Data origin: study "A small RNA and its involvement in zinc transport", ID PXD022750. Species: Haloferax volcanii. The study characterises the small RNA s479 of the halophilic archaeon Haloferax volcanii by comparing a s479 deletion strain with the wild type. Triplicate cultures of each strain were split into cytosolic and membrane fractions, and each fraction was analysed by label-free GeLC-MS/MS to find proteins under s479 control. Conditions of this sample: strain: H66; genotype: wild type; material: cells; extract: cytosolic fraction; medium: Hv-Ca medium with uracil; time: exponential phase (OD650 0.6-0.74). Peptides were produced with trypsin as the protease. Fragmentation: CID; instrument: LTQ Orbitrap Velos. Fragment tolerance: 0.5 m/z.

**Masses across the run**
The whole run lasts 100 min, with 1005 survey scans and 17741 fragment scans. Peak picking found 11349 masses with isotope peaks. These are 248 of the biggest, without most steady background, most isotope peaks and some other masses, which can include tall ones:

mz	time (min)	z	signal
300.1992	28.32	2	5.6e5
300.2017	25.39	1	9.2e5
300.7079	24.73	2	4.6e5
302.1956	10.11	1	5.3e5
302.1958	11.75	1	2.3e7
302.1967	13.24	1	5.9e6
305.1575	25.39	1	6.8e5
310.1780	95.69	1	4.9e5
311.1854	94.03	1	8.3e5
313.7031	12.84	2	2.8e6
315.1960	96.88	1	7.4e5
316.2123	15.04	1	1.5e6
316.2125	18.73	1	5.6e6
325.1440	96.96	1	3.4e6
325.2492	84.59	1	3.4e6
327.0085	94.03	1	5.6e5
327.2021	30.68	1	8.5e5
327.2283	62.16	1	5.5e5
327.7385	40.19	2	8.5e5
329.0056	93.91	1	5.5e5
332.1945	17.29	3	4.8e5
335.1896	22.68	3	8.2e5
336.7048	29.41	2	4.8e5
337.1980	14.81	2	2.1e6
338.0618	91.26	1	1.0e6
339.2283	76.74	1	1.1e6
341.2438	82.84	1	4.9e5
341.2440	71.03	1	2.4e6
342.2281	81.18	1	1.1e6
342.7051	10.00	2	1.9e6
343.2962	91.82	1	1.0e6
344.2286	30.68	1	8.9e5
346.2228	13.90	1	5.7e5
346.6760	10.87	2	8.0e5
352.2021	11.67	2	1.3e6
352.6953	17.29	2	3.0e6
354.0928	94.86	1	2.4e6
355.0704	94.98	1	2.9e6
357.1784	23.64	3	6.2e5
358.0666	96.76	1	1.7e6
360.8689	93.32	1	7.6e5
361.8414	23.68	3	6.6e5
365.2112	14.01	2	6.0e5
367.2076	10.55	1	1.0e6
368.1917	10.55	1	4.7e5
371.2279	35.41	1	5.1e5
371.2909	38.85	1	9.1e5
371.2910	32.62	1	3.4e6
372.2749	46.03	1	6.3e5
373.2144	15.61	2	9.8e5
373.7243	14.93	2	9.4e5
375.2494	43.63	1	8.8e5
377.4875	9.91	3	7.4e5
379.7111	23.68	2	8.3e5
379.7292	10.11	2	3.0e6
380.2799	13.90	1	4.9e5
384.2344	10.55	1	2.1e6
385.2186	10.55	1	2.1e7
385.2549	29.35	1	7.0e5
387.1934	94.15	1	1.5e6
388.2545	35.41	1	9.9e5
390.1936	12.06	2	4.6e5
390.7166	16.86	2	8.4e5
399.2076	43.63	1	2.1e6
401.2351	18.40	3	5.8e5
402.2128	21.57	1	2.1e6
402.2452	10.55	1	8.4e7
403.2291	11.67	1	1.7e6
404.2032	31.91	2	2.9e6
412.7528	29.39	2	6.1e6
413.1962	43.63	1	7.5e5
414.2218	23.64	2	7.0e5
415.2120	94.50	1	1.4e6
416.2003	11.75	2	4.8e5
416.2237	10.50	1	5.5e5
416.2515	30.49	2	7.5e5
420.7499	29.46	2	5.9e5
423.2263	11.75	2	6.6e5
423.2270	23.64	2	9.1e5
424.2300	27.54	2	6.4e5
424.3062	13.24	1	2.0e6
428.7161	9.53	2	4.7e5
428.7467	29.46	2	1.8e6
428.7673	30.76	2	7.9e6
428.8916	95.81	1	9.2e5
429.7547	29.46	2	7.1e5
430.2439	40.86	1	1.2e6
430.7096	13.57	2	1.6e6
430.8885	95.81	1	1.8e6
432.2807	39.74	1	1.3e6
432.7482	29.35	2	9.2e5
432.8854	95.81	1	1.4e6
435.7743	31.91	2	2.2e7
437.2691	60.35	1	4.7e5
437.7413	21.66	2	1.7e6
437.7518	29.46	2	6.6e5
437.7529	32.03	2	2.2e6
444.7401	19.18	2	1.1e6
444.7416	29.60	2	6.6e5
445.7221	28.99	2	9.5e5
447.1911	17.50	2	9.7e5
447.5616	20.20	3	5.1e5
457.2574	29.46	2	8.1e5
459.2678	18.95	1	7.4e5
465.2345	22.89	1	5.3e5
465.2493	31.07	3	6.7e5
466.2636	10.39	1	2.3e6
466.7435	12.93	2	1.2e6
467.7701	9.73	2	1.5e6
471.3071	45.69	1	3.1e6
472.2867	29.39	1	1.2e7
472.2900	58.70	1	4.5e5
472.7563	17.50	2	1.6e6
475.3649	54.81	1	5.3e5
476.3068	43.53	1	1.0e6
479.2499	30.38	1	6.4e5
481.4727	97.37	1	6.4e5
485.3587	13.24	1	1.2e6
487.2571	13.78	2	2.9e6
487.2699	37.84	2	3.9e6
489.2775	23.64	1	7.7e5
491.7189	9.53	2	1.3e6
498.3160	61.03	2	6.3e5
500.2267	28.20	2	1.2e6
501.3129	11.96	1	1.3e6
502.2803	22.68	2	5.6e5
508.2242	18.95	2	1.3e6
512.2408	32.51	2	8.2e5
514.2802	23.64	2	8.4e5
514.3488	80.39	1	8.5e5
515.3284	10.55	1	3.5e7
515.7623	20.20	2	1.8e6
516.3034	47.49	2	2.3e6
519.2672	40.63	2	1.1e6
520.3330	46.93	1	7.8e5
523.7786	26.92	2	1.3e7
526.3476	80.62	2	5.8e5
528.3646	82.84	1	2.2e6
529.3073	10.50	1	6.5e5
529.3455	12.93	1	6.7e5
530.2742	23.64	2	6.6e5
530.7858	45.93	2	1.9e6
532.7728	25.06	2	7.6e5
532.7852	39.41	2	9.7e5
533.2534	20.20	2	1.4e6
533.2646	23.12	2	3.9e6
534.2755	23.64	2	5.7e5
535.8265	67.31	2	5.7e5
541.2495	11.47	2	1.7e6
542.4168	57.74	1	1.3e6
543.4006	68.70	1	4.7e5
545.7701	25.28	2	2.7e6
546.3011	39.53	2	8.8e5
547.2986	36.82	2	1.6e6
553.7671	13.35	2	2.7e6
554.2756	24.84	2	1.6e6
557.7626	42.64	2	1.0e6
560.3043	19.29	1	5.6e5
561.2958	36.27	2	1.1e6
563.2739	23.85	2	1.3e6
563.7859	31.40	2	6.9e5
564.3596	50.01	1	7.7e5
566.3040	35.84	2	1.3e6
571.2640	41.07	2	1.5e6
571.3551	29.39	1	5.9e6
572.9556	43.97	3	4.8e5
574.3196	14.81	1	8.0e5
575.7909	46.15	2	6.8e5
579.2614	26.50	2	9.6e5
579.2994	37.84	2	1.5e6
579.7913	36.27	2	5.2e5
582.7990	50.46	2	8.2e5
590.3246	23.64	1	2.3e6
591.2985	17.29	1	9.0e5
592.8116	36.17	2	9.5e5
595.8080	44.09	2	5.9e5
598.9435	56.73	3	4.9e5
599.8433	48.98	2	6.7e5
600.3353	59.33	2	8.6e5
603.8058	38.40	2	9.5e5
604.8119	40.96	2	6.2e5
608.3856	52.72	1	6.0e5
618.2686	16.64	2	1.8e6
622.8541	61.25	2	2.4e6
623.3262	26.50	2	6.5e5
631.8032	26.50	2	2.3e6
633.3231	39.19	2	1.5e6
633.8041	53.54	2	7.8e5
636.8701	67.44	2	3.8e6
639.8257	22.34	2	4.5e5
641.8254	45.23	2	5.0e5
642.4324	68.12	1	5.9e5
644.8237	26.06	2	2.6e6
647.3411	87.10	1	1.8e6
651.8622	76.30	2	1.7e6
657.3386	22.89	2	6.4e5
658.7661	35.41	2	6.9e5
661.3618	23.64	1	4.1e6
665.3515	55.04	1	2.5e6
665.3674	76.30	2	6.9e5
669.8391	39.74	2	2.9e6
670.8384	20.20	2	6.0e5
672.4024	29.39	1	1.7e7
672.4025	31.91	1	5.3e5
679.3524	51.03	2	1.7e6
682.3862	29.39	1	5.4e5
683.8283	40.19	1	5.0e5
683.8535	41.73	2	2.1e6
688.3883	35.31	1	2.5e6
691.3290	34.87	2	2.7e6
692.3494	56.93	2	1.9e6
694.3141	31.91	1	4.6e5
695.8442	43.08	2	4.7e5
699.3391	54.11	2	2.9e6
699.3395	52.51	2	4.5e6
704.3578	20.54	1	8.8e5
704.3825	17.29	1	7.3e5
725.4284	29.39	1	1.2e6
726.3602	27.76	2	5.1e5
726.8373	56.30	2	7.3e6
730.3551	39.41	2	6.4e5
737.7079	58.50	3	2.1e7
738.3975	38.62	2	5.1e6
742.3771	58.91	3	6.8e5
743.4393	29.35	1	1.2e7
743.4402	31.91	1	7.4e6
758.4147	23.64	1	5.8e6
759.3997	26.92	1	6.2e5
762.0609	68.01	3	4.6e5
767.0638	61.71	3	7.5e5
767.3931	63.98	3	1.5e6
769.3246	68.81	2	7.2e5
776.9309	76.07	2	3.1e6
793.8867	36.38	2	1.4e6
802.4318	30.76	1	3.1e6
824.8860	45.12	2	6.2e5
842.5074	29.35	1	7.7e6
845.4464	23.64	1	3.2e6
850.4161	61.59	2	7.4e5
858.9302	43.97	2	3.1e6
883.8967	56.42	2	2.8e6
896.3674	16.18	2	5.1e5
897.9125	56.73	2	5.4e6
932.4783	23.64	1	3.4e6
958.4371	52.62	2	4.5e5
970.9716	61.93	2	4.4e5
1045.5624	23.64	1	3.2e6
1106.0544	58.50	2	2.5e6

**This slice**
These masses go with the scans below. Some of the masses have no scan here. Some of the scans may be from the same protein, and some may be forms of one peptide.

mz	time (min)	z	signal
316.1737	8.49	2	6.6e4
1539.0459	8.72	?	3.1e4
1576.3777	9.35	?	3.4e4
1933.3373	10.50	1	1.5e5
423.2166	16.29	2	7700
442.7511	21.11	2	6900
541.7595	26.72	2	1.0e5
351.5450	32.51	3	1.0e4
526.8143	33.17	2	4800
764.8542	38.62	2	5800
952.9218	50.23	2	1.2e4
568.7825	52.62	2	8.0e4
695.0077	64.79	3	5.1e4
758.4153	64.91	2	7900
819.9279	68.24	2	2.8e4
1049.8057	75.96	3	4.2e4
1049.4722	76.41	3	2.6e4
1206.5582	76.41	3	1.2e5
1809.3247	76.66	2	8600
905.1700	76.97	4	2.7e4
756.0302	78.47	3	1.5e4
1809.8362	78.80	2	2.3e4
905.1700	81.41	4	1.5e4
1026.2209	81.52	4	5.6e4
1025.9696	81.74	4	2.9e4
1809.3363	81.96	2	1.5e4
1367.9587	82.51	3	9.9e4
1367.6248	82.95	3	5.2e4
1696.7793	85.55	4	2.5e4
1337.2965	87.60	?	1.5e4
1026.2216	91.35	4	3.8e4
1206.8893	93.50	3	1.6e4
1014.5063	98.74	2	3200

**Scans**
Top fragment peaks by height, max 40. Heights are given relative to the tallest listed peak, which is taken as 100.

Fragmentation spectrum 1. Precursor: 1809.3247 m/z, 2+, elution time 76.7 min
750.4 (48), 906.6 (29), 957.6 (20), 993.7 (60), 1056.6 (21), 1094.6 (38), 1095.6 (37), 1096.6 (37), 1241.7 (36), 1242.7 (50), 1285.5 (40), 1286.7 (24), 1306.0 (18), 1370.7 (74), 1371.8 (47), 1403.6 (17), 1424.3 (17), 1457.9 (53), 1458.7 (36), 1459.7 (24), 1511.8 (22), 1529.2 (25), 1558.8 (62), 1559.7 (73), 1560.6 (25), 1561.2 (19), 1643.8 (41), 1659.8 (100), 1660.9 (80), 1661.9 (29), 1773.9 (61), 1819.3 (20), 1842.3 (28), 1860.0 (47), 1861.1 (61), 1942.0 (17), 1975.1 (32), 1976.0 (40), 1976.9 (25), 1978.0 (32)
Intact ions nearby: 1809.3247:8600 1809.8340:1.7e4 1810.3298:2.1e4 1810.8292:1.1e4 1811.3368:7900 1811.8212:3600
Ions assigned:
750.4 y7
906.6 y9
993.7 y10
1094.6 y11
1241.7 y12
1370.7 y13
1457.9 y14
1558.8 y15
1659.8 y16
1860.0 y18
1975.1 y19
1424.3 y29 2+
957.6 b10
1056.6 b11
1285.5 b14
1643.8 b18
1942.0 b21-NH3
1286.7 b14 isotope
1371.8 y13 isotope
1458.7 y14 isotope
1559.7 y15 isotope
1660.9 y16 isotope
1861.1 y18 isotope
1976.0 y19 isotope
What it could be: {"IGVIDASDADVGGDGSVDDSLTTSEFTSGVSSSNSIR": 0.85, "other": 0.15}
From: Cell surface glycoprotein (csg, P25062)

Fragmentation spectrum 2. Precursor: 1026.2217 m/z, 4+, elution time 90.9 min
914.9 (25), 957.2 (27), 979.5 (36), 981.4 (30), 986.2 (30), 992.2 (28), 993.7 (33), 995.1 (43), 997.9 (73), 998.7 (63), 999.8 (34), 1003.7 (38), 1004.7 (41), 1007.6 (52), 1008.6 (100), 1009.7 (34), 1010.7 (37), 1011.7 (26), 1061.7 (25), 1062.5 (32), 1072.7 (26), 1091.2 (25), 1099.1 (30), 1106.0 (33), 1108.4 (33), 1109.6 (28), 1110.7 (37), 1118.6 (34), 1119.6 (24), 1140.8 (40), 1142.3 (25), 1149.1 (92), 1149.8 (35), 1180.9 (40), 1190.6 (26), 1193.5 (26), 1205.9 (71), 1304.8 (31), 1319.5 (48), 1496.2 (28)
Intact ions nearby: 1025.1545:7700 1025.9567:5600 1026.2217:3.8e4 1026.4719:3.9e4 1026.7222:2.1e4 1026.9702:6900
Ions assigned:
1003.7 y8
1118.6 y9
1106.0 y20 2+
1149.1 y21 2+
1205.9 y22 2+
1091.2 b23 2+
1119.6 y9 isotope
What it could be: {"ITDSEILTSSGGDVTGSAISSSDAGNLYVNADYNYESAEK at M+1": 0.35, "ITDSEILTSSGGDVTGSAISSSDAGNLYVNADYN[Deamidated]YESAEK": 0.15, "ITDSEILTSSGGDVTGSAISSSDAGNLYVN[Deamidated]ADYNYESAEK": 0.05, "other": 0.45}
From: Cell surface glycoprotein (csg, P25062), if the peptide is right

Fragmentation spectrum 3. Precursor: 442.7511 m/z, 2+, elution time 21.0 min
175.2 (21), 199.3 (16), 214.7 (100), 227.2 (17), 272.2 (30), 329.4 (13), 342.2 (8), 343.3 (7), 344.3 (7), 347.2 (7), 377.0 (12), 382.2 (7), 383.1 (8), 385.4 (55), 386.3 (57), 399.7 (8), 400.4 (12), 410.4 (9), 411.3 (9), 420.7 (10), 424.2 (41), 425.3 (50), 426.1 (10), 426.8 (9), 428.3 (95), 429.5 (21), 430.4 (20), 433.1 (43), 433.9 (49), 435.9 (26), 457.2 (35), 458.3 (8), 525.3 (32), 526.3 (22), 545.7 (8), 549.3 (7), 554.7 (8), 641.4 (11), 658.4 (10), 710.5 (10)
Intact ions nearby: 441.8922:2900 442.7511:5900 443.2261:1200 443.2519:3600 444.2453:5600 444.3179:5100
Ions assigned:
175.2 y1
428.3 y3
272.2 y4 2+
658.4 y5
386.3 y6 2+
227.2 b2
342.2 b3
457.2 b4
710.5 b6
199.3 a2
433.9 precursor-H2O 2+
458.3 b4 isotope
What it could be: {"LLDDPRR": 0.99}
From: DUF1405 domain-containing protein (JK351_12930, A0A8T5D2L2)

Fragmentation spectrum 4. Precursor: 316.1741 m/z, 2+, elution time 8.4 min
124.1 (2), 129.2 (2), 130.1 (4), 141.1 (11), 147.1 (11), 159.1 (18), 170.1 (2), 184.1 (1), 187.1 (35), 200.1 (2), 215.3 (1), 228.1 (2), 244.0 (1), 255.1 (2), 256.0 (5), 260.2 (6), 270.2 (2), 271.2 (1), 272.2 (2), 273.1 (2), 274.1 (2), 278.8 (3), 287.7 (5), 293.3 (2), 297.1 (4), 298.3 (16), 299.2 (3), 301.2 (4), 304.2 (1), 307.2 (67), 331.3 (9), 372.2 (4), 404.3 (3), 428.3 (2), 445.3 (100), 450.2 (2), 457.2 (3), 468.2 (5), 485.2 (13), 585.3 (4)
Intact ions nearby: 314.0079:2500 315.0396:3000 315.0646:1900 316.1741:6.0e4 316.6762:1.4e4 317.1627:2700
Ions assigned:
147.1 y1
331.3 y3
287.7 y6 2+
301.2 b4
485.2 b6
130.1 y1-NH3
457.2 a6
307.2 precursor-H2O 2+
What it could be: {"GATASPK": 0.40, "other": 0.60}
From: Uncharacterized protein (FQA18_02635, A0A6C0UPX7), if the peptide is right

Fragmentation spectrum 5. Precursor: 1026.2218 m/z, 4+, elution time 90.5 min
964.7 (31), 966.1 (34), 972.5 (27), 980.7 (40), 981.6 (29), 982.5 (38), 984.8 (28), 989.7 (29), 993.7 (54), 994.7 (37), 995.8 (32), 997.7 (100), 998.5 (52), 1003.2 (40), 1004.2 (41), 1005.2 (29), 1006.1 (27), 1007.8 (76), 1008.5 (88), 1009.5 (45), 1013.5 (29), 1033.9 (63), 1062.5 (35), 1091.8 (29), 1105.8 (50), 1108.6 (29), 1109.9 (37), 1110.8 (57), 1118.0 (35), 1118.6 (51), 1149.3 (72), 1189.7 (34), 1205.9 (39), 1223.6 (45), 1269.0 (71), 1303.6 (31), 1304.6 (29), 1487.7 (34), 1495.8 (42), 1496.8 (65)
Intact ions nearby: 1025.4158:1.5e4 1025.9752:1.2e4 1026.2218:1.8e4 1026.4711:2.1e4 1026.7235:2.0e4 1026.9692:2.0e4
Ions assigned:
1003.2 y8
1118.6 y9
1189.7 y10
1303.6 y11
1105.8 y20 2+
1149.3 y21 2+
1205.9 y22 2+
1033.9 b22 2+
1269.0 b27 2+
1304.6 y11 isotope
What it could be: {"ITDSEILTSSGGDVTGSAISSSDAGNLYVNADYNYESAEK at M+1": 0.40, "ITDSEILTSSGGDVTGSAISSSDAGN[Deamidated]LYVNADYNYESAEK": 0.10, "other": 0.50}
From: Cell surface glycoprotein (csg, P25062), if the peptide is right

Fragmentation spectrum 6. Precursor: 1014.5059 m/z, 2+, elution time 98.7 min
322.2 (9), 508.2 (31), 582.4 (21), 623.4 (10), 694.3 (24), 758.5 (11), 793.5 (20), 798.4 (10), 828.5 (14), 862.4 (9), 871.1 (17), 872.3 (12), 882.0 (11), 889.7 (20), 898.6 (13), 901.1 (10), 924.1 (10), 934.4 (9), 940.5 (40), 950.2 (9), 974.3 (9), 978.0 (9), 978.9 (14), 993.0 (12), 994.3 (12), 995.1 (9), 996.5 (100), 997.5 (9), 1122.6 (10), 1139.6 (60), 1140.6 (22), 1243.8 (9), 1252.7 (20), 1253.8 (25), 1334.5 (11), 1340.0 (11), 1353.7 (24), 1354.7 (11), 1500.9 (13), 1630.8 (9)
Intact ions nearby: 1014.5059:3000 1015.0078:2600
Ions assigned:
322.2 y2
508.2 y4
623.4 y5
694.3 y6
793.5 y7
940.5 y8
1139.6 y10
1252.7 y11
1353.7 y12
1500.9 y13
889.7 b8
1122.6 y10-NH3
871.1 y15-H2O 2+
758.5 b7-H2O
1140.6 y10 isotope
1354.7 y12 isotope
What it could be: {"LVGEEFTIQAFVADGEFR": 0.99}
From: Phosphoribosylamine--glycine ligase (purD, A0A558GD08)

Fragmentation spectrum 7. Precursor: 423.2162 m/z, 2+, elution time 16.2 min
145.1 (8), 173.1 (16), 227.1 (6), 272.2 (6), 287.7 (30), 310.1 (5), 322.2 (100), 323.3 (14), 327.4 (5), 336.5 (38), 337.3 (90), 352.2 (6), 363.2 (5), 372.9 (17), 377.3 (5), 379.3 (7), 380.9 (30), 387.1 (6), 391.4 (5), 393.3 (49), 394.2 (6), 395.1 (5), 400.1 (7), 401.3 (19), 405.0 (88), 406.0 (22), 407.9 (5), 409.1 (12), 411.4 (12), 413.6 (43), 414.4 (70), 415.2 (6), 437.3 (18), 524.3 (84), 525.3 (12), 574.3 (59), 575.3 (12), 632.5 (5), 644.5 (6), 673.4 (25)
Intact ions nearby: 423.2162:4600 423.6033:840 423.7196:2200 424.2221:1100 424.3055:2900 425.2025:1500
Ions assigned:
322.2 y2
437.3 y3
574.3 y4
287.7 y4 2+
673.4 y5
337.3 y5 2+
372.9 y6 2+
173.1 b2
272.2 b3
409.1 b4
524.3 b5
145.1 a2
414.4 precursor-H2O 2+
525.3 b5 isotope
575.3 y4 isotope
What it could be: {"TAVHDFR": 0.99}
From: DJ-1/PfpI family protein (FQA18_05685, A0A6C0UY32)

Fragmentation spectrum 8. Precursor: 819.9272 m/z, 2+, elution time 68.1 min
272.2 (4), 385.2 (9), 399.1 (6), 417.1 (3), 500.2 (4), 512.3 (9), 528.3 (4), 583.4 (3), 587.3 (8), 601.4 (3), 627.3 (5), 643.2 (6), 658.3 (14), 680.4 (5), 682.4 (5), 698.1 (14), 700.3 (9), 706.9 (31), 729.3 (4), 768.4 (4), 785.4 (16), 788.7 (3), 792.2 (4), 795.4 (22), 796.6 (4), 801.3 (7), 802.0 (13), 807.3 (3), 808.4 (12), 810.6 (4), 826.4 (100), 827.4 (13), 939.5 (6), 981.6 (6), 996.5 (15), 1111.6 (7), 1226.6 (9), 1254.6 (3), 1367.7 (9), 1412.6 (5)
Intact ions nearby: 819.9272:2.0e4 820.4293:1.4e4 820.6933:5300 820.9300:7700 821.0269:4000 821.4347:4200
Ions assigned:
272.2 y2
601.4 y5
658.3 y6
729.3 y7
826.4 y8
939.5 y9
996.5 y10
1226.6 y12
1412.6 y13
706.9 y13 2+
528.3 b4
643.2 b5
700.3 b6
981.6 b9
1254.6 b12
1367.7 b13
583.4 y5-H2O
808.4 y8-H2O
698.1 y13-H2O 2+
682.4 b6-H2O
795.4 b7-H2O
785.4 a7
385.2 y3 or a3
827.4 y8 isotope
What it could be: {"LIWDDGLPAGTDLPR": 0.99}
From: DUF1405 domain-containing protein (JK351_12930, A0A8T5D2L2)

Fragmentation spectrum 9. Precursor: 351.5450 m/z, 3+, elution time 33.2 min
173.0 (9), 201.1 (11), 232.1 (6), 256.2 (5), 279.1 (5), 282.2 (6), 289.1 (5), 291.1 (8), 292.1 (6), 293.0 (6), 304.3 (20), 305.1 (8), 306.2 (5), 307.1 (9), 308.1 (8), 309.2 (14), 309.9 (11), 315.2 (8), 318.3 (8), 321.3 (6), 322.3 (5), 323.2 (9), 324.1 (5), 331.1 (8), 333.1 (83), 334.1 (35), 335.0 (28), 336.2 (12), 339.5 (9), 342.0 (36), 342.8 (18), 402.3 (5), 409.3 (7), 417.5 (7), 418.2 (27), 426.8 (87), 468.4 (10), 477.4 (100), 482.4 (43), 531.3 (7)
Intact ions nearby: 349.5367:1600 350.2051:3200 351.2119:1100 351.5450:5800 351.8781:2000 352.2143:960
Ions assigned:
232.1 y2
331.1 y3
418.2 y4
531.3 y5
323.2 y6 2+
426.8 y8 2+
477.4 y9 2+
201.1 b2
409.3 b4
318.3 b6 2+
309.2 b6-H2O 2+
173.0 a2
What it could be: {"VTAHILSVGR": 0.99}
From: Cell surface glycoprotein (csg, P25062)

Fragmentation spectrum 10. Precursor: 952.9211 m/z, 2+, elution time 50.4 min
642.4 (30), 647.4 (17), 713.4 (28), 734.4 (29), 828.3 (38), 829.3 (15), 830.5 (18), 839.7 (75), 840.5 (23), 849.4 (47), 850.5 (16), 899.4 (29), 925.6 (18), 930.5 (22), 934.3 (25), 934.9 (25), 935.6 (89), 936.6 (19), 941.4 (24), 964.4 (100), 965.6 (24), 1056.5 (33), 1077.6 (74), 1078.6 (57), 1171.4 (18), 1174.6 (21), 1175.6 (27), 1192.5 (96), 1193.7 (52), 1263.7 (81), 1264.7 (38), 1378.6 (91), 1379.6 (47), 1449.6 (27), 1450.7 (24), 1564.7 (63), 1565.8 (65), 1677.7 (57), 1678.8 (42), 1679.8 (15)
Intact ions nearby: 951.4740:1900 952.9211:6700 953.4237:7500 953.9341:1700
Ions assigned:
647.4 y5
734.4 y6
849.4 y7
964.4 y8
1077.6 y9
1192.5 y10
1263.7 y11
1378.6 y12
1449.6 y13
1564.7 y14
1677.7 y15
839.7 y15 2+
642.4 b6
713.4 b7
828.3 b8
941.4 b9
1056.5 b10
1171.4 b11
1174.6 y10-H2O
830.5 y15-H2O 2+
829.3 b8 isotope
850.5 y7 isotope
965.6 y8 isotope
1078.6 y9 isotope
1193.7 y10 isotope
1264.7 y11 isotope
1379.6 y12 isotope
1450.7 y13 isotope
1565.8 y14 isotope
1678.8 y15 isotope
What it could be: {"VQIDADADLDDSDDLER": 0.99}
From: Uncharacterized protein HVO_1289 (HVO_1289, D4GXC5)

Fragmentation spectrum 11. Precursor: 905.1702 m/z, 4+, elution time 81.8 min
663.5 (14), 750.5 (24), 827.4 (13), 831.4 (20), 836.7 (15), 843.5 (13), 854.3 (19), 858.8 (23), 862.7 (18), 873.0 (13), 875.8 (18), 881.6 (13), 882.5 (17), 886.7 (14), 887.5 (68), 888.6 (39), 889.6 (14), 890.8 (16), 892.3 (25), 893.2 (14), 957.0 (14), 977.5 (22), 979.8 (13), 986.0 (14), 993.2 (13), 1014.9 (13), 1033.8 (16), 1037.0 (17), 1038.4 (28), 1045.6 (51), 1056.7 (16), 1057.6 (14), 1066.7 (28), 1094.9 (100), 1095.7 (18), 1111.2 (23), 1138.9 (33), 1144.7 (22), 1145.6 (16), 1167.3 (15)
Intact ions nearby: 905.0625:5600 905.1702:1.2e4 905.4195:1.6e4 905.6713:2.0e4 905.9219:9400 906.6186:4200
The same neutral mass as scan 1, in a different charge state, but 5 min later. The peaks in common include that scan's b11, y7 and y11.
Ions assigned:
663.5 y6
750.5 y7
1094.9 y11
1045.6 y20 2+
1138.9 y22 2+
1167.3 y23 2+
1056.7 b11
1095.7 y11 isotope
What it could be: {"IGVIDASDADVGGDGSVDDSLTTSEFTSGVSSSNSIR": 0.85, "other": 0.15}
From: Cell surface glycoprotein (csg, P25062)

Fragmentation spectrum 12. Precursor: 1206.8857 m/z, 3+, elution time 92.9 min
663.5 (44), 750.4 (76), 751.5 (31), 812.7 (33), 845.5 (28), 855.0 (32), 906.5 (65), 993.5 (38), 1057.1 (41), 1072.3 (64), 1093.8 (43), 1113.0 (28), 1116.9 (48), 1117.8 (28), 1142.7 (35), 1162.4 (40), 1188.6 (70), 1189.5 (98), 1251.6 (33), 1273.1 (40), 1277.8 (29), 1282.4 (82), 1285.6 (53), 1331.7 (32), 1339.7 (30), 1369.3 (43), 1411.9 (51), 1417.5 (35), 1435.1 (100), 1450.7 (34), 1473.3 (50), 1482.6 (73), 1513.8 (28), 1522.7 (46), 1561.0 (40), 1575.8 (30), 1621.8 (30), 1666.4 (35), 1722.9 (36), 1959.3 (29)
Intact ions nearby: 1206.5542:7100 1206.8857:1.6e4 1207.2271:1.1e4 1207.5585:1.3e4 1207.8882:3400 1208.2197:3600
Ions assigned: none made
What it could be: no reliable match

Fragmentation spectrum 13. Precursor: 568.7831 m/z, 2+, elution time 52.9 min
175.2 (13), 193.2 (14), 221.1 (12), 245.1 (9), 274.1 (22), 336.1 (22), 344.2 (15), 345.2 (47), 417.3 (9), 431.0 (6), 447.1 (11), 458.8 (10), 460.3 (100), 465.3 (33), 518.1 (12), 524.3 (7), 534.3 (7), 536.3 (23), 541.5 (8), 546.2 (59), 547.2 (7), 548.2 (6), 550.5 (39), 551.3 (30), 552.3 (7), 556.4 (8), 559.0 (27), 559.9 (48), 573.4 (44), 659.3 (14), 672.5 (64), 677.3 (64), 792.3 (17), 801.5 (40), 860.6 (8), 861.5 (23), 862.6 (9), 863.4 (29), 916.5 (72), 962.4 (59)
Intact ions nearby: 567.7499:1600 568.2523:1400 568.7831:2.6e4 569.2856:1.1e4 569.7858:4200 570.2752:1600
Ions assigned:
175.2 y1
274.1 y2
345.2 y3
460.3 y4
573.4 y5
672.5 y6
801.5 y7
916.5 y8
458.8 y8 2+
221.1 b2
336.1 b3
465.3 b4
677.3 b6
792.3 b7
863.4 b8
962.4 b9
556.4 y5-NH3
447.1 b4-H2O
546.2 b5-H2O
659.3 b6-H2O
193.2 a2
559.9 precursor-H2O 2+
547.2 b5-H2O isotope
What it could be: {"GYDEVLDAVR": 0.99}
From: DJ-1/PfpI family protein (FQA18_05685, A0A6C0UY32)

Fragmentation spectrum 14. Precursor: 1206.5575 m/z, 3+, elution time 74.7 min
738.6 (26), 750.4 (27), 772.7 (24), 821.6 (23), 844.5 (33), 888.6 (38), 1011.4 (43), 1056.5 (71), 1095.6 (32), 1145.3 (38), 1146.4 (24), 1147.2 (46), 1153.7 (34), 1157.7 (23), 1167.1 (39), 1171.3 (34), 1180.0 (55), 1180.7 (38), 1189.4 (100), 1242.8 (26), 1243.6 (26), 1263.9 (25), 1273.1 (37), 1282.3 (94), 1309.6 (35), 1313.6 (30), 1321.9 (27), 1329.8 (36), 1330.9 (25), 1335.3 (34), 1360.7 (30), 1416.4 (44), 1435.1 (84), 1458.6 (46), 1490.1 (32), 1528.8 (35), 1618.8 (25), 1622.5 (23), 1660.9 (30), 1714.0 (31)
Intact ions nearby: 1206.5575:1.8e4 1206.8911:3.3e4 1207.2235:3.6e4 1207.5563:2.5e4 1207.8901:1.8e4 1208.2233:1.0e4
The same neutral mass as scan 11, at another charge, but 7 min earlier. Shared peaks include scan 11's b11, y7 and y23 2+.
Ions assigned:
750.4 y7
1167.1 y23 2+
1056.5 b11
1528.8 b17
1189.4 b25 2+
1313.6 b27 2+
1435.1 b30 2+
1622.5 b34 2+
1180.0 b25-H2O 2+
What it could be: {"IGVIDASDADVGGDGSVDDSLTTSEFTSGVSSSNSIR": 0.55, "other": 0.45}
From: Cell surface glycoprotein (csg, P25062), if the peptide is right

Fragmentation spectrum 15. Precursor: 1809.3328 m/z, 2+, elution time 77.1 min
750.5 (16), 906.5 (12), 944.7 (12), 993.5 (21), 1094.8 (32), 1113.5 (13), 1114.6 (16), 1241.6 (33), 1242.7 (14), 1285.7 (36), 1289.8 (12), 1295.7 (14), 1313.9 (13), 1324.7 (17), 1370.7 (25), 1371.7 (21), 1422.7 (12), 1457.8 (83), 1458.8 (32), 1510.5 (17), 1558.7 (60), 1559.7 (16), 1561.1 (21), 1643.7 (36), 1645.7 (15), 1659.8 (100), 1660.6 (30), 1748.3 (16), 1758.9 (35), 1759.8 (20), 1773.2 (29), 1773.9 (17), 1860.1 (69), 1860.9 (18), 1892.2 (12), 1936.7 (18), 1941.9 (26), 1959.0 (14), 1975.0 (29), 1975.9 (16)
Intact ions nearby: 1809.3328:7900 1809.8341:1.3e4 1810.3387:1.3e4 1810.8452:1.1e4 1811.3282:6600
Same precursor as scan 1 and at about the same time. The peaks in common include that scan's y11, y12, y13, y14, y15, y16, y18 and y19.
Ions assigned:
750.5 y7
906.5 y9
993.5 y10
1094.8 y11
1241.6 y12
1370.7 y13
1457.8 y14
1558.7 y15
1659.8 y16
1773.2 y17
1860.1 y18
1975.0 y19
1561.1 y32 2+
1113.5 b12
1285.7 b14
1643.7 b18
1758.9 b19
1959.0 b21
1324.7 b15-H2O
1242.7 y12 isotope
1371.7 y13 isotope
1458.8 y14 isotope
1559.7 y15 isotope
1660.6 y16 isotope
1759.8 b19 isotope
1975.9 y19 isotope
What it could be: {"IGVIDASDADVGGDGSVDDSLTTSEFTSGVSSSNSIR": 0.85, "other": 0.15}
From: Cell surface glycoprotein (csg, P25062)

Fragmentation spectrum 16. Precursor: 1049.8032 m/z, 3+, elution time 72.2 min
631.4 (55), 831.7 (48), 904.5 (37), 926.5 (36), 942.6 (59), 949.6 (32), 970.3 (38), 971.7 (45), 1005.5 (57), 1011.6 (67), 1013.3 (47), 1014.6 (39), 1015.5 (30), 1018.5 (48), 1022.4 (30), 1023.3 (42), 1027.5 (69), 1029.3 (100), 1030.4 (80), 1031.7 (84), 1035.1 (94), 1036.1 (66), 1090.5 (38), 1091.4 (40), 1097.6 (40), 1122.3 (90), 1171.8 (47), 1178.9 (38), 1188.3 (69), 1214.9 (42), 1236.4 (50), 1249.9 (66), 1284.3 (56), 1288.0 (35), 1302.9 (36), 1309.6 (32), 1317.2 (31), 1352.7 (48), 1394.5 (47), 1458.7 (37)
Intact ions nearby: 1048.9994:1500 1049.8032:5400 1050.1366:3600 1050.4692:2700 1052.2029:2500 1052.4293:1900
Ions assigned:
631.4 y6
831.7 y8
971.7 y18 2+
1029.3 y19 2+
1122.3 y21 2+
1171.8 y22 2+
1236.4 y23 2+
1091.4 b10
1288.0 b24 2+
1394.5 b26 2+
1458.7 b27 2+
What it could be: {"GNVN[Deamidated]YQEVSVDSDGTYDEDDITVGLTQGR": 0.15, "GN[Deamidated]VNYQEVSVDSDGTYDEDDITVGLTQGR": 0.15, "GNVNYQEVSVDSDGTYDEDDITVGLTQGR at M+1": 0.10, "GNVNYQ[Deamidated]EVSVDSDGTYDEDDITVGLTQGR": 0.05, "other": 0.55}
From: Cell surface glycoprotein (csg, P25062), if the peptide is right

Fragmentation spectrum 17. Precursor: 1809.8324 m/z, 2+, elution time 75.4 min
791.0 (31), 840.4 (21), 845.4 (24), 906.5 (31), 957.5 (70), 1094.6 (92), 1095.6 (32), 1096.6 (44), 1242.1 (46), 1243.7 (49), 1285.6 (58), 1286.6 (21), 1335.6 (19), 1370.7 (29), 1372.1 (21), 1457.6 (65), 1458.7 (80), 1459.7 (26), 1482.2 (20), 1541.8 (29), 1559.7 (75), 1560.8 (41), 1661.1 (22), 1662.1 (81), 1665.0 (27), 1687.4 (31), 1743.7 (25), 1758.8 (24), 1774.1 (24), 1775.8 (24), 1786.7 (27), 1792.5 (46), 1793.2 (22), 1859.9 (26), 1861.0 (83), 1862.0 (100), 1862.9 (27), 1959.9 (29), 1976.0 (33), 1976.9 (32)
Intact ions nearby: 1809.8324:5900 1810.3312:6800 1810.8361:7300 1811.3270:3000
Ions assigned:
1458.7 y14
1559.7 y15
1774.1 y17
1861.0 y18
1976.0 y19
1482.2 y30 2+
957.5 b10
1285.6 b14
1758.8 b19
1541.8 y15-H2O
1286.6 b14 isotope
1459.7 y14 isotope
1560.8 y15 isotope
1862.0 y18 isotope
1976.9 y19 isotope
What it could be: {"IGVIDASDADVGGDGSVDDSLTTSEFTSGVSSSN[Deamidated]SIR": 0.45, "other": 0.55}
From: Cell surface glycoprotein (csg, P25062), if the peptide is right

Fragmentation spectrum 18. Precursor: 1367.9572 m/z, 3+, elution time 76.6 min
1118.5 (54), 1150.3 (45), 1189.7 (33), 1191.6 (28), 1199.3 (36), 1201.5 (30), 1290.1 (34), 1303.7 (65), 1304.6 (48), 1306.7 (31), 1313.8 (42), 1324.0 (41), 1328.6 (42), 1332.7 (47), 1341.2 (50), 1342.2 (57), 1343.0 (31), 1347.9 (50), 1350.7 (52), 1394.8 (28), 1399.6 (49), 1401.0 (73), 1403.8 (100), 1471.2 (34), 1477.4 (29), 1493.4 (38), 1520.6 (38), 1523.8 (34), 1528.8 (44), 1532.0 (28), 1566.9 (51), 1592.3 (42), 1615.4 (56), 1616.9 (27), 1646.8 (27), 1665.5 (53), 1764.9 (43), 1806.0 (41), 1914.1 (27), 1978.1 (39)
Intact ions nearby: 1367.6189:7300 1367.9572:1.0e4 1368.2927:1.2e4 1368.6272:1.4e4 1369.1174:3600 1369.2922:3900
Ions assigned:
1118.5 y9
1189.7 y10
1403.8 y12
1566.9 y13
1313.8 y25 2+
1471.2 y28 2+
1615.4 y32 2+
1399.6 b29 2+
1914.1 b38 2+
What it could be: {"ITDSEILTSSGGDVTGSAISSSDAGNLYVN[Deamidated]ADYNYESAEK": 0.55, "other": 0.45}
From: Cell surface glycoprotein (csg, P25062), if the peptide is right

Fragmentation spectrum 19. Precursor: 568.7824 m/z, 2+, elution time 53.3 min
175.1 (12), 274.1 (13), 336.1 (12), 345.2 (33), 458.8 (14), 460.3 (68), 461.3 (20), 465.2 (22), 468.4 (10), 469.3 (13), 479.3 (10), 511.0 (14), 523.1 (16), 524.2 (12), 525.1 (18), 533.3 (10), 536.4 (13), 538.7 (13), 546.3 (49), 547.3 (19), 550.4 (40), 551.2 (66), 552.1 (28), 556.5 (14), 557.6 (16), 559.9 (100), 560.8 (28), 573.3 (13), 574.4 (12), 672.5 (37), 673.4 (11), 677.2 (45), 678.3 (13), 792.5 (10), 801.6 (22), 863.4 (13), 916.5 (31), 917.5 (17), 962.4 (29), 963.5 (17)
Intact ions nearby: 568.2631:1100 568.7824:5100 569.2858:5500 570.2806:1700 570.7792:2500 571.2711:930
Same precursor as scan 13 and at about the same time. The peaks in common include that scan's y2, y3, y4, y5, y6, y7, y8 and y8 2+.
Ions assigned:
175.1 y1
274.1 y2
345.2 y3
460.3 y4
573.3 y5
672.5 y6
801.6 y7
916.5 y8
458.8 y8 2+
336.1 b3
465.2 b4
677.2 b6
863.4 b8
962.4 b9
546.3 b5-H2O
559.9 precursor-H2O 2+
461.3 y4 isotope
547.3 b5-H2O isotope
673.4 y6 isotope
678.3 b6 isotope
917.5 y8 isotope
963.5 b9 isotope
What it could be: {"GYDEVLDAVR": 0.99}
From: DJ-1/PfpI family protein (FQA18_05685, A0A6C0UY32)

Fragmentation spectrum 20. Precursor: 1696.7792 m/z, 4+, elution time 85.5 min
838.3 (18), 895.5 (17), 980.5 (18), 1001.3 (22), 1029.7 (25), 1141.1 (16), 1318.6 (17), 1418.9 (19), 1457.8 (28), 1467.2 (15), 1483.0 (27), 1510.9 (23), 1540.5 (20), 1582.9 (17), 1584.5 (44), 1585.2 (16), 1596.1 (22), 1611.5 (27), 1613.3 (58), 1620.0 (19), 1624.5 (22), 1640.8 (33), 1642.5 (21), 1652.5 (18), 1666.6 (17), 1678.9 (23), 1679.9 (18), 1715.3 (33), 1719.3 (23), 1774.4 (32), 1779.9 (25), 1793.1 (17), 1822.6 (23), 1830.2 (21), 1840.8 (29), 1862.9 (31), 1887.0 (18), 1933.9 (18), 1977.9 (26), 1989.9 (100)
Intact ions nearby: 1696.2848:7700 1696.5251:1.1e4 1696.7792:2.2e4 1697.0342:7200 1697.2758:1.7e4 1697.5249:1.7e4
Ions assigned: none made
What it could be: unassigned

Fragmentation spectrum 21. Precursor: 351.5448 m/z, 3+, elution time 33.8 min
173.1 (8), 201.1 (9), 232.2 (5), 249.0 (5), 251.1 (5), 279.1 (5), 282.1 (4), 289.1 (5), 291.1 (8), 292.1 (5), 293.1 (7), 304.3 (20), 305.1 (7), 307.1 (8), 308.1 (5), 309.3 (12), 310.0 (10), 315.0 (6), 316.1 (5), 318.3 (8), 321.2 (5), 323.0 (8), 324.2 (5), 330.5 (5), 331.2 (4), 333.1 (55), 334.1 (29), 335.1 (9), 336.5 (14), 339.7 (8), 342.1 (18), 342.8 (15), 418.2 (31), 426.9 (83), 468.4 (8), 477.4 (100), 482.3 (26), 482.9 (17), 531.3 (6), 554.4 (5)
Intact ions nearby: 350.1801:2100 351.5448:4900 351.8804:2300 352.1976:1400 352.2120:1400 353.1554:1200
The same precursor as scan 9. The peaks in common include that scan's b2, y2, y4, y5, y8 2+ and y9 2+.
Ions assigned:
232.2 y2
418.2 y4
531.3 y5
426.9 y8 2+
477.4 y9 2+
201.1 b2
309.3 b6-H2O 2+
173.1 a2
What it could be: {"VTAHILSVGR": 0.99}
From: Cell surface glycoprotein (csg, P25062)

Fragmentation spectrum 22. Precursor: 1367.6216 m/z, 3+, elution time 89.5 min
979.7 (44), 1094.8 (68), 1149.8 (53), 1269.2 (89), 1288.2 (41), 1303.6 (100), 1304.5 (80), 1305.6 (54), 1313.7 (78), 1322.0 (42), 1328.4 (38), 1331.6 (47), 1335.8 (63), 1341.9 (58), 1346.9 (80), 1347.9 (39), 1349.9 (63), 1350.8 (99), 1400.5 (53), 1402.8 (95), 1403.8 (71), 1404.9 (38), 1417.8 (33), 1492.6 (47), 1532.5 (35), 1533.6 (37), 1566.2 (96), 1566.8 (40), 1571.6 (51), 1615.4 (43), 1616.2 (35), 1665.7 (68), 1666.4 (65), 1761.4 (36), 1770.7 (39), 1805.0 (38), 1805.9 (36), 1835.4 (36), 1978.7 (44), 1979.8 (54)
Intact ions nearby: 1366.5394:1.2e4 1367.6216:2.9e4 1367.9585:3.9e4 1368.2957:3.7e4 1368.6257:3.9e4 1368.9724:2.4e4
Ions assigned:
1303.6 y11
1402.8 y12
1571.6 y31 2+
1665.7 y33 2+
1533.6 b16
1805.0 b19
1492.6 b31 2+
1304.5 y11 isotope
1403.8 y12 isotope
1805.9 b19 isotope
What it could be: {"ITDSEILTSSGGDVTGSAISSSDAGNLYVNADYNYESAEK": 0.60, "other": 0.40}
From: Cell surface glycoprotein (csg, P25062), if the peptide is right

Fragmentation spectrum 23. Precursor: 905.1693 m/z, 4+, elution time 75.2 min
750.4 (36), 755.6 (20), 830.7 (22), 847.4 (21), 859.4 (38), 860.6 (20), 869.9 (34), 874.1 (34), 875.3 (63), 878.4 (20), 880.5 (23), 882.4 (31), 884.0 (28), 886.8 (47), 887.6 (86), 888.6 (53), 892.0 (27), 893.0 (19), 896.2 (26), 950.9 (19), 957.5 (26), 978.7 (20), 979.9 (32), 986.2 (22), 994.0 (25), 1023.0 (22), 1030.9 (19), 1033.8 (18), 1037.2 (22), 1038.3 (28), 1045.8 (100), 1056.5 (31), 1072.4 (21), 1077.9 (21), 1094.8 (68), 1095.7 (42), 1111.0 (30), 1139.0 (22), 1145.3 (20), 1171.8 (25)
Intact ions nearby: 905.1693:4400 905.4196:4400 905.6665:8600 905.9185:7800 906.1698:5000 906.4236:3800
The same precursor as scan 11, but 7 min earlier. Recurring here: that scan's b11, y7 and y20 2+.
Ions assigned:
750.4 y7
1045.8 y20 2+
957.5 b10
1056.5 b11
979.9 b21 2+
What it could be: {"IGVIDASDADVGGDGSVDDSLTTSEFTSGVSSSNSIR": 0.55, "other": 0.45}
From: Cell surface glycoprotein (csg, P25062), if the peptide is right

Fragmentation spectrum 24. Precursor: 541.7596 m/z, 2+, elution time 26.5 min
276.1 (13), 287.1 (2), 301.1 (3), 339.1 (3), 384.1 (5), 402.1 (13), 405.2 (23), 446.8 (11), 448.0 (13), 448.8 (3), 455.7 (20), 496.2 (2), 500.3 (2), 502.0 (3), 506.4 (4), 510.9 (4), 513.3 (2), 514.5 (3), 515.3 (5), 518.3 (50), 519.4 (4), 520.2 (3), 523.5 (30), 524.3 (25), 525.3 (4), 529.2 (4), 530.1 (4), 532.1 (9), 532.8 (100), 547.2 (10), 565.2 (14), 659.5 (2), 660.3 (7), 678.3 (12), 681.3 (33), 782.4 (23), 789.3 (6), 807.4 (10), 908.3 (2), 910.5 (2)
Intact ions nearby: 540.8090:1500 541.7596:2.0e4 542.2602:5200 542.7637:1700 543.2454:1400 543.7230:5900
Ions assigned:
276.1 y2
405.2 y3
518.3 y4
681.3 y5
782.4 y6
910.5 y7
455.7 y7 2+
513.3 y8 2+
301.1 b3
402.1 b4
565.2 b5
678.3 b6
807.4 b7
908.3 b8
500.3 y4-H2O
446.8 y7-H2O 2+
384.1 b4-H2O
547.2 b5-H2O
660.3 b6-H2O
789.3 b7-H2O
532.8 precursor-H2O 2+
519.4 y4 isotope
What it could be: {"GDQTYLETR": 0.99}
From: DJ-1/PfpI family protein (FQA18_05685, A0A6C0UY32)

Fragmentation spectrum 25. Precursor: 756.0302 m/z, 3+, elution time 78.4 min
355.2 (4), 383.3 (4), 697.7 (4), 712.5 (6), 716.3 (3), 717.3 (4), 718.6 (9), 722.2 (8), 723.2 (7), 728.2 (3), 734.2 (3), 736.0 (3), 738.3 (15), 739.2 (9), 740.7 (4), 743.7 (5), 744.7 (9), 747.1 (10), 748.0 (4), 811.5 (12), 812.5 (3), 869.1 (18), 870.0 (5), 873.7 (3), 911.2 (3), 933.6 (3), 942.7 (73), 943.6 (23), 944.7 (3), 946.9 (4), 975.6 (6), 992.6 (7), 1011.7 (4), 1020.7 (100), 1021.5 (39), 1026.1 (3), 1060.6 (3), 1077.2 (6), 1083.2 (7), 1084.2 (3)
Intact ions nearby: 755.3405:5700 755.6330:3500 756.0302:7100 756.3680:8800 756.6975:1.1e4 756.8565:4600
Ions assigned:
697.7 y12 2+
747.1 y13 2+
811.5 y15 2+
1020.7 y19 2+
1077.2 y20 2+
718.6 y20 3+
738.3 y13-H2O 2+
869.1 y16 2+ or b17-H2O 2+
942.7 y17 2+ or b18 2+
What it could be: {"LLGVFDGAVADFEGESFEAHR": 0.45, "LIGVFDGAVADFEGESFEAHR": 0.45}
The sequence fits with Ile and with Leu.
From: DUF7527 domain-containing protein (GOC85_05620, A0A847TN73)

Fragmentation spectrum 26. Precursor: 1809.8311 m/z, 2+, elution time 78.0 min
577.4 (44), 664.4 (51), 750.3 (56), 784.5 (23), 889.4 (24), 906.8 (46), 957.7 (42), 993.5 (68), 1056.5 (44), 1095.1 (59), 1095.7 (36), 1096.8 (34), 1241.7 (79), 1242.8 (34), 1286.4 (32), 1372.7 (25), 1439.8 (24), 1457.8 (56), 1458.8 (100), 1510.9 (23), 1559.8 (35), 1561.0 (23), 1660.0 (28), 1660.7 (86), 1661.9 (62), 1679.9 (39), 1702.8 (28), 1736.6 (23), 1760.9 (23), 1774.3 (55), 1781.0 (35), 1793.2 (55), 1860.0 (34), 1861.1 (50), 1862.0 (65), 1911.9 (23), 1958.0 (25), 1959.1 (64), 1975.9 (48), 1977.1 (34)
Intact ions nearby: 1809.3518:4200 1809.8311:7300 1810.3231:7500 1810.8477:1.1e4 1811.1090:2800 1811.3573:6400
Ions assigned:
750.3 y7
906.8 y9
993.5 y10
1241.7 y12
1457.8 y14
1660.0 y16
1860.0 y18
1095.1 y21 2+
957.7 b10
1056.5 b11
1959.1 b21
889.4 y9-NH3
1439.8 y14-H2O
1958.0 y19-NH3
1510.9 b17-H2O
1242.8 y12 isotope
What it could be: {"IGVIDASDADVGGDGSVDDSLTTSEFTSGVSSSNSIR at M+1": 0.20, "IGVIDASDADVGGDGSVDDSLTTSEFTSGVSSSN[Deamidated]SIR": 0.05, "other": 0.75}
Deamidation and a 13C precursor both add about 1 Da.
From: Cell surface glycoprotein (csg, P25062), if the peptide is right

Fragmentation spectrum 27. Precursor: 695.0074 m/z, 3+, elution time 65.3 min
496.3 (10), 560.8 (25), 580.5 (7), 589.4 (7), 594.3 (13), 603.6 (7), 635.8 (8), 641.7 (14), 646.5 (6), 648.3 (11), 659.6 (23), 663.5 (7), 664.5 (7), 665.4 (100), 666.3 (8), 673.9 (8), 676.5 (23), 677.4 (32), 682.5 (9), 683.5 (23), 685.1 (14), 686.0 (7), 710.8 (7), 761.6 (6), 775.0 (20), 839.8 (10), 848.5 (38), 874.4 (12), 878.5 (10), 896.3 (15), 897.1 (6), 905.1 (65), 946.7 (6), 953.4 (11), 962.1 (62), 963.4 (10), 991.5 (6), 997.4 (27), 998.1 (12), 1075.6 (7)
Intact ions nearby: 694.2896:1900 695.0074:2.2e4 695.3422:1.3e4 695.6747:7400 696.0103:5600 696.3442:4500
Ions assigned: none made
What it could be: unassigned

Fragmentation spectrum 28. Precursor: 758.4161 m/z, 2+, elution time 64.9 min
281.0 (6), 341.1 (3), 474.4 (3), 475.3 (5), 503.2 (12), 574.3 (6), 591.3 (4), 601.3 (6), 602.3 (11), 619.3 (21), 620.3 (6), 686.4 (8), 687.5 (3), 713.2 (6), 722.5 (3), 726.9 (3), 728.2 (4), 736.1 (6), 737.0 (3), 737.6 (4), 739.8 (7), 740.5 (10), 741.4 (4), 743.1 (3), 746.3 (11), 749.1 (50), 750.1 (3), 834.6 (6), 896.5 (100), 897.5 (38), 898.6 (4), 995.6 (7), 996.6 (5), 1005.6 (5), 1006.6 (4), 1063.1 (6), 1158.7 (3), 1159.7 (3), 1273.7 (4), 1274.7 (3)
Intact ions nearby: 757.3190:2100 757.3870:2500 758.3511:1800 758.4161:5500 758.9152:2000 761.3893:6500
Ions assigned: none made
What it could be: unknown

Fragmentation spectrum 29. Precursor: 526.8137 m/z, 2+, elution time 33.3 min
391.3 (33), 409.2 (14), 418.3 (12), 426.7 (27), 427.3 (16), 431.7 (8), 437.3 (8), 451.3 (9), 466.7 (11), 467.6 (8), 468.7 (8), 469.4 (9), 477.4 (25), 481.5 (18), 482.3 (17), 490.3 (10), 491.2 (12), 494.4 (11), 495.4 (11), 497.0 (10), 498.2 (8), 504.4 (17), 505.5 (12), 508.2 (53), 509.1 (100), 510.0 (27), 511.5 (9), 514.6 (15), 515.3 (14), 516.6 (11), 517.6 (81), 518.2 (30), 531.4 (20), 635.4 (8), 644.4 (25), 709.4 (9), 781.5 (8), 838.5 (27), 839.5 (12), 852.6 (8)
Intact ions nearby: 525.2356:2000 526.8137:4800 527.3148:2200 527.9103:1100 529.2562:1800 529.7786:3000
Same neutral mass as scan 21, at another charge. Recurring here: that scan's y4, y5 and y9 2+.
Ions assigned:
418.3 y4
531.4 y5
644.4 y6
781.5 y7
852.6 y8
477.4 y9 2+
409.2 b4
635.4 b6
504.4 b5-H2O
391.3 y7 2+ or b4-H2O
517.6 precursor-H2O 2+
What it could be: {"VTAHILSVGR": 0.99}
From: Cell surface glycoprotein (csg, P25062)

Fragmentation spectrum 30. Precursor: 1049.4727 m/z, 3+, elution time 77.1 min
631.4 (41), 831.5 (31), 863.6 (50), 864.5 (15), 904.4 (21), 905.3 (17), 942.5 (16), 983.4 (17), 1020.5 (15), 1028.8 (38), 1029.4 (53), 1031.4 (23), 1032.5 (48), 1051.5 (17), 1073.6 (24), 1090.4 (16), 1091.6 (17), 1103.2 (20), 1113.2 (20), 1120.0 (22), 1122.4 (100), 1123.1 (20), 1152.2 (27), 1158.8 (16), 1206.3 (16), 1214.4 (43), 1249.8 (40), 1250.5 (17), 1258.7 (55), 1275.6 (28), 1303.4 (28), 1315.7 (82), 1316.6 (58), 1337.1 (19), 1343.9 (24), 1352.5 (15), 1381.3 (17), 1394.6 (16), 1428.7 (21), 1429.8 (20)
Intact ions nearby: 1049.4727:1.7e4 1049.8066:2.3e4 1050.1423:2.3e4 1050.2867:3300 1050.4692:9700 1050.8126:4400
Ions assigned:
631.4 y6
831.5 y8
1303.4 y12
1029.4 y19 2+
1122.4 y21 2+
904.4 b8
1090.4 b10
1158.8 b21 2+
1258.7 b23 2+
1343.9 b25 2+
1394.6 b26 2+
1113.2 y21-H2O 2+
1073.6 b10-NH3
1275.6 b12-NH3
1249.8 b23-H2O 2+
What it could be: {"GNVNYQEVSVDSDGTYDEDDITVGLTQGR": 0.60, "other": 0.40}
From: Cell surface glycoprotein (csg, P25062), if the peptide is right

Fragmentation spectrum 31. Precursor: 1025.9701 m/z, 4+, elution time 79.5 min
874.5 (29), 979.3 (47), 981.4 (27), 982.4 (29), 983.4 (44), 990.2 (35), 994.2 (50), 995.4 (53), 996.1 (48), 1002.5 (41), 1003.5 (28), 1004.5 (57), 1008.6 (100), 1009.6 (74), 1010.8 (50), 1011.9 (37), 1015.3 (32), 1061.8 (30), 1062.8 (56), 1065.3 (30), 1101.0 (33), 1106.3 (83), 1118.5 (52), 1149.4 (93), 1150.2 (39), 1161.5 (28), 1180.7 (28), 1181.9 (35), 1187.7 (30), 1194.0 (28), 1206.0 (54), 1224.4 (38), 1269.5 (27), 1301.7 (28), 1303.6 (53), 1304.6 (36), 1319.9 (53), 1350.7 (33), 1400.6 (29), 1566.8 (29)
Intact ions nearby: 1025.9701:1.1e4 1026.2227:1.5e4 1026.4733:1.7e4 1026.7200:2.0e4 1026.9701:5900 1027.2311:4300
Ions assigned:
1118.5 y9
1303.6 y11
1149.4 y21 2+
1206.0 y22 2+
1161.5 b12
990.2 b21 2+
1304.6 y11 isotope
What it could be: {"ITDSEILTSSGGDVTGSAISSSDAGNLYVNADYNYESAEK": 0.60, "other": 0.40}
From: Cell surface glycoprotein (csg, P25062), if the peptide is right

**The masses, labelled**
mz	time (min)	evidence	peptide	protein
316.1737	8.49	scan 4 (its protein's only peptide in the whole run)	GATASPK (only a guess)	Uncharacterized protein (A0A6C0UPX7), if the peptide is right (rests on one peptide)
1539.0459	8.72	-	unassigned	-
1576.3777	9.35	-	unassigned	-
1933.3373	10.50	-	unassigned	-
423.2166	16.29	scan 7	TAVHDFR	DJ-1/PfpI family protein (A0A6C0UY32)
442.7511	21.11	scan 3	LLDDPRR	DUF1405 domain-containing protein (A0A8T5D2L2)
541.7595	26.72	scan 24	GDQTYLETR	DJ-1/PfpI family protein (A0A6C0UY32)
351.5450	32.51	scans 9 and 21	VTAHILSVGR	csg
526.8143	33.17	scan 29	VTAHILSVGR	csg
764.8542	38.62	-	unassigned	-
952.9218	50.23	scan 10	VQIDADADLDDSDDLER	HVO_1289
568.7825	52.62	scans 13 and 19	GYDEVLDAVR	DJ-1/PfpI family protein (A0A6C0UY32)
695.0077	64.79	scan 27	unassigned	-
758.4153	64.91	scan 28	unassigned	-
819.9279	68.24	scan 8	LIWDDGLPAGTDLPR	DUF1405 domain-containing protein (A0A8T5D2L2)
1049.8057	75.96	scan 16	GNVN[Deamidated]YQEVSVDSDGTYDEDDITVGLTQGR (only a guess)	csg, if the peptide is right
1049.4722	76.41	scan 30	GNVNYQEVSVDSDGTYDEDDITVGLTQGR (uncertain)	csg, if the peptide is right
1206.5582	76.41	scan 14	IGVIDASDADVGGDGSVDDSLTTSEFTSGVSSSNSIR (uncertain)	csg, if the peptide is right
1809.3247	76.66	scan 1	IGVIDASDADVGGDGSVDDSLTTSEFTSGVSSSNSIR	csg
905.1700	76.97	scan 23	IGVIDASDADVGGDGSVDDSLTTSEFTSGVSSSNSIR (uncertain)	csg, if the peptide is right
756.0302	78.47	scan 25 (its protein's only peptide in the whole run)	LLGVFDGAVADFEGESFEAHR (I or L uncertain)	DUF7527 domain-containing protein (A0A847TN73) (rests on one peptide)
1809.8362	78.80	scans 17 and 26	IGVIDASDADVGGDGSVDDSLTTSEFTSGVSSSN[Deamidated]SIR (only a guess)	csg, if the peptide is right
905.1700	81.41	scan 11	IGVIDASDADVGGDGSVDDSLTTSEFTSGVSSSNSIR	csg
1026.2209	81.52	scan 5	ITDSEILTSSGGDVTGSAISSSDAGNLYVNADYNYESAEK at M+1 (only a guess)	csg, if the peptide is right
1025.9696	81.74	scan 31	ITDSEILTSSGGDVTGSAISSSDAGNLYVNADYNYESAEK (uncertain)	csg, if the peptide is right
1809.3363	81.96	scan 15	IGVIDASDADVGGDGSVDDSLTTSEFTSGVSSSNSIR	csg
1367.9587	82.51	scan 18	ITDSEILTSSGGDVTGSAISSSDAGNLYVN[Deamidated]ADYNYESAEK (uncertain)	csg, if the peptide is right
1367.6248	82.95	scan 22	ITDSEILTSSGGDVTGSAISSSDAGNLYVNADYNYESAEK (uncertain)	csg, if the peptide is right
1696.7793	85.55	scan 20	unassigned	-
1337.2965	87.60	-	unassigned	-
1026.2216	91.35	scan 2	ITDSEILTSSGGDVTGSAISSSDAGNLYVNADYNYESAEK at M+1 (only a guess)	csg, if the peptide is right
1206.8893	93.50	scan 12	unassigned	-
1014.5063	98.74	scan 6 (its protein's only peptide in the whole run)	LVGEEFTIQAFVADGEFR	purD (rests on one peptide)

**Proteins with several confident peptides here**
- Scans 1, 9, 11, 15, 21 and 29: 2 peptides of Cell surface glycoprotein (csg, P25062). These scans cover residues 468-504 and 579-588 of its 827 residues. Scans 2, 5, 14, 16, 17, 18, 22, 23, 26, 30 and 31 may belong here too.
- Scans 3 and 8: 2 peptides of DUF1405 domain-containing protein (JK351_12930, A0A8T5D2L2). These scans cover residues 10-31 of its 246 residues.
- Scans 7, 13, 19 and 24: 3 peptides of DJ-1/PfpI family protein (FQA18_05685, A0A6C0UY32). These scans cover residues 48-63 and 97-106 of its 198 residues.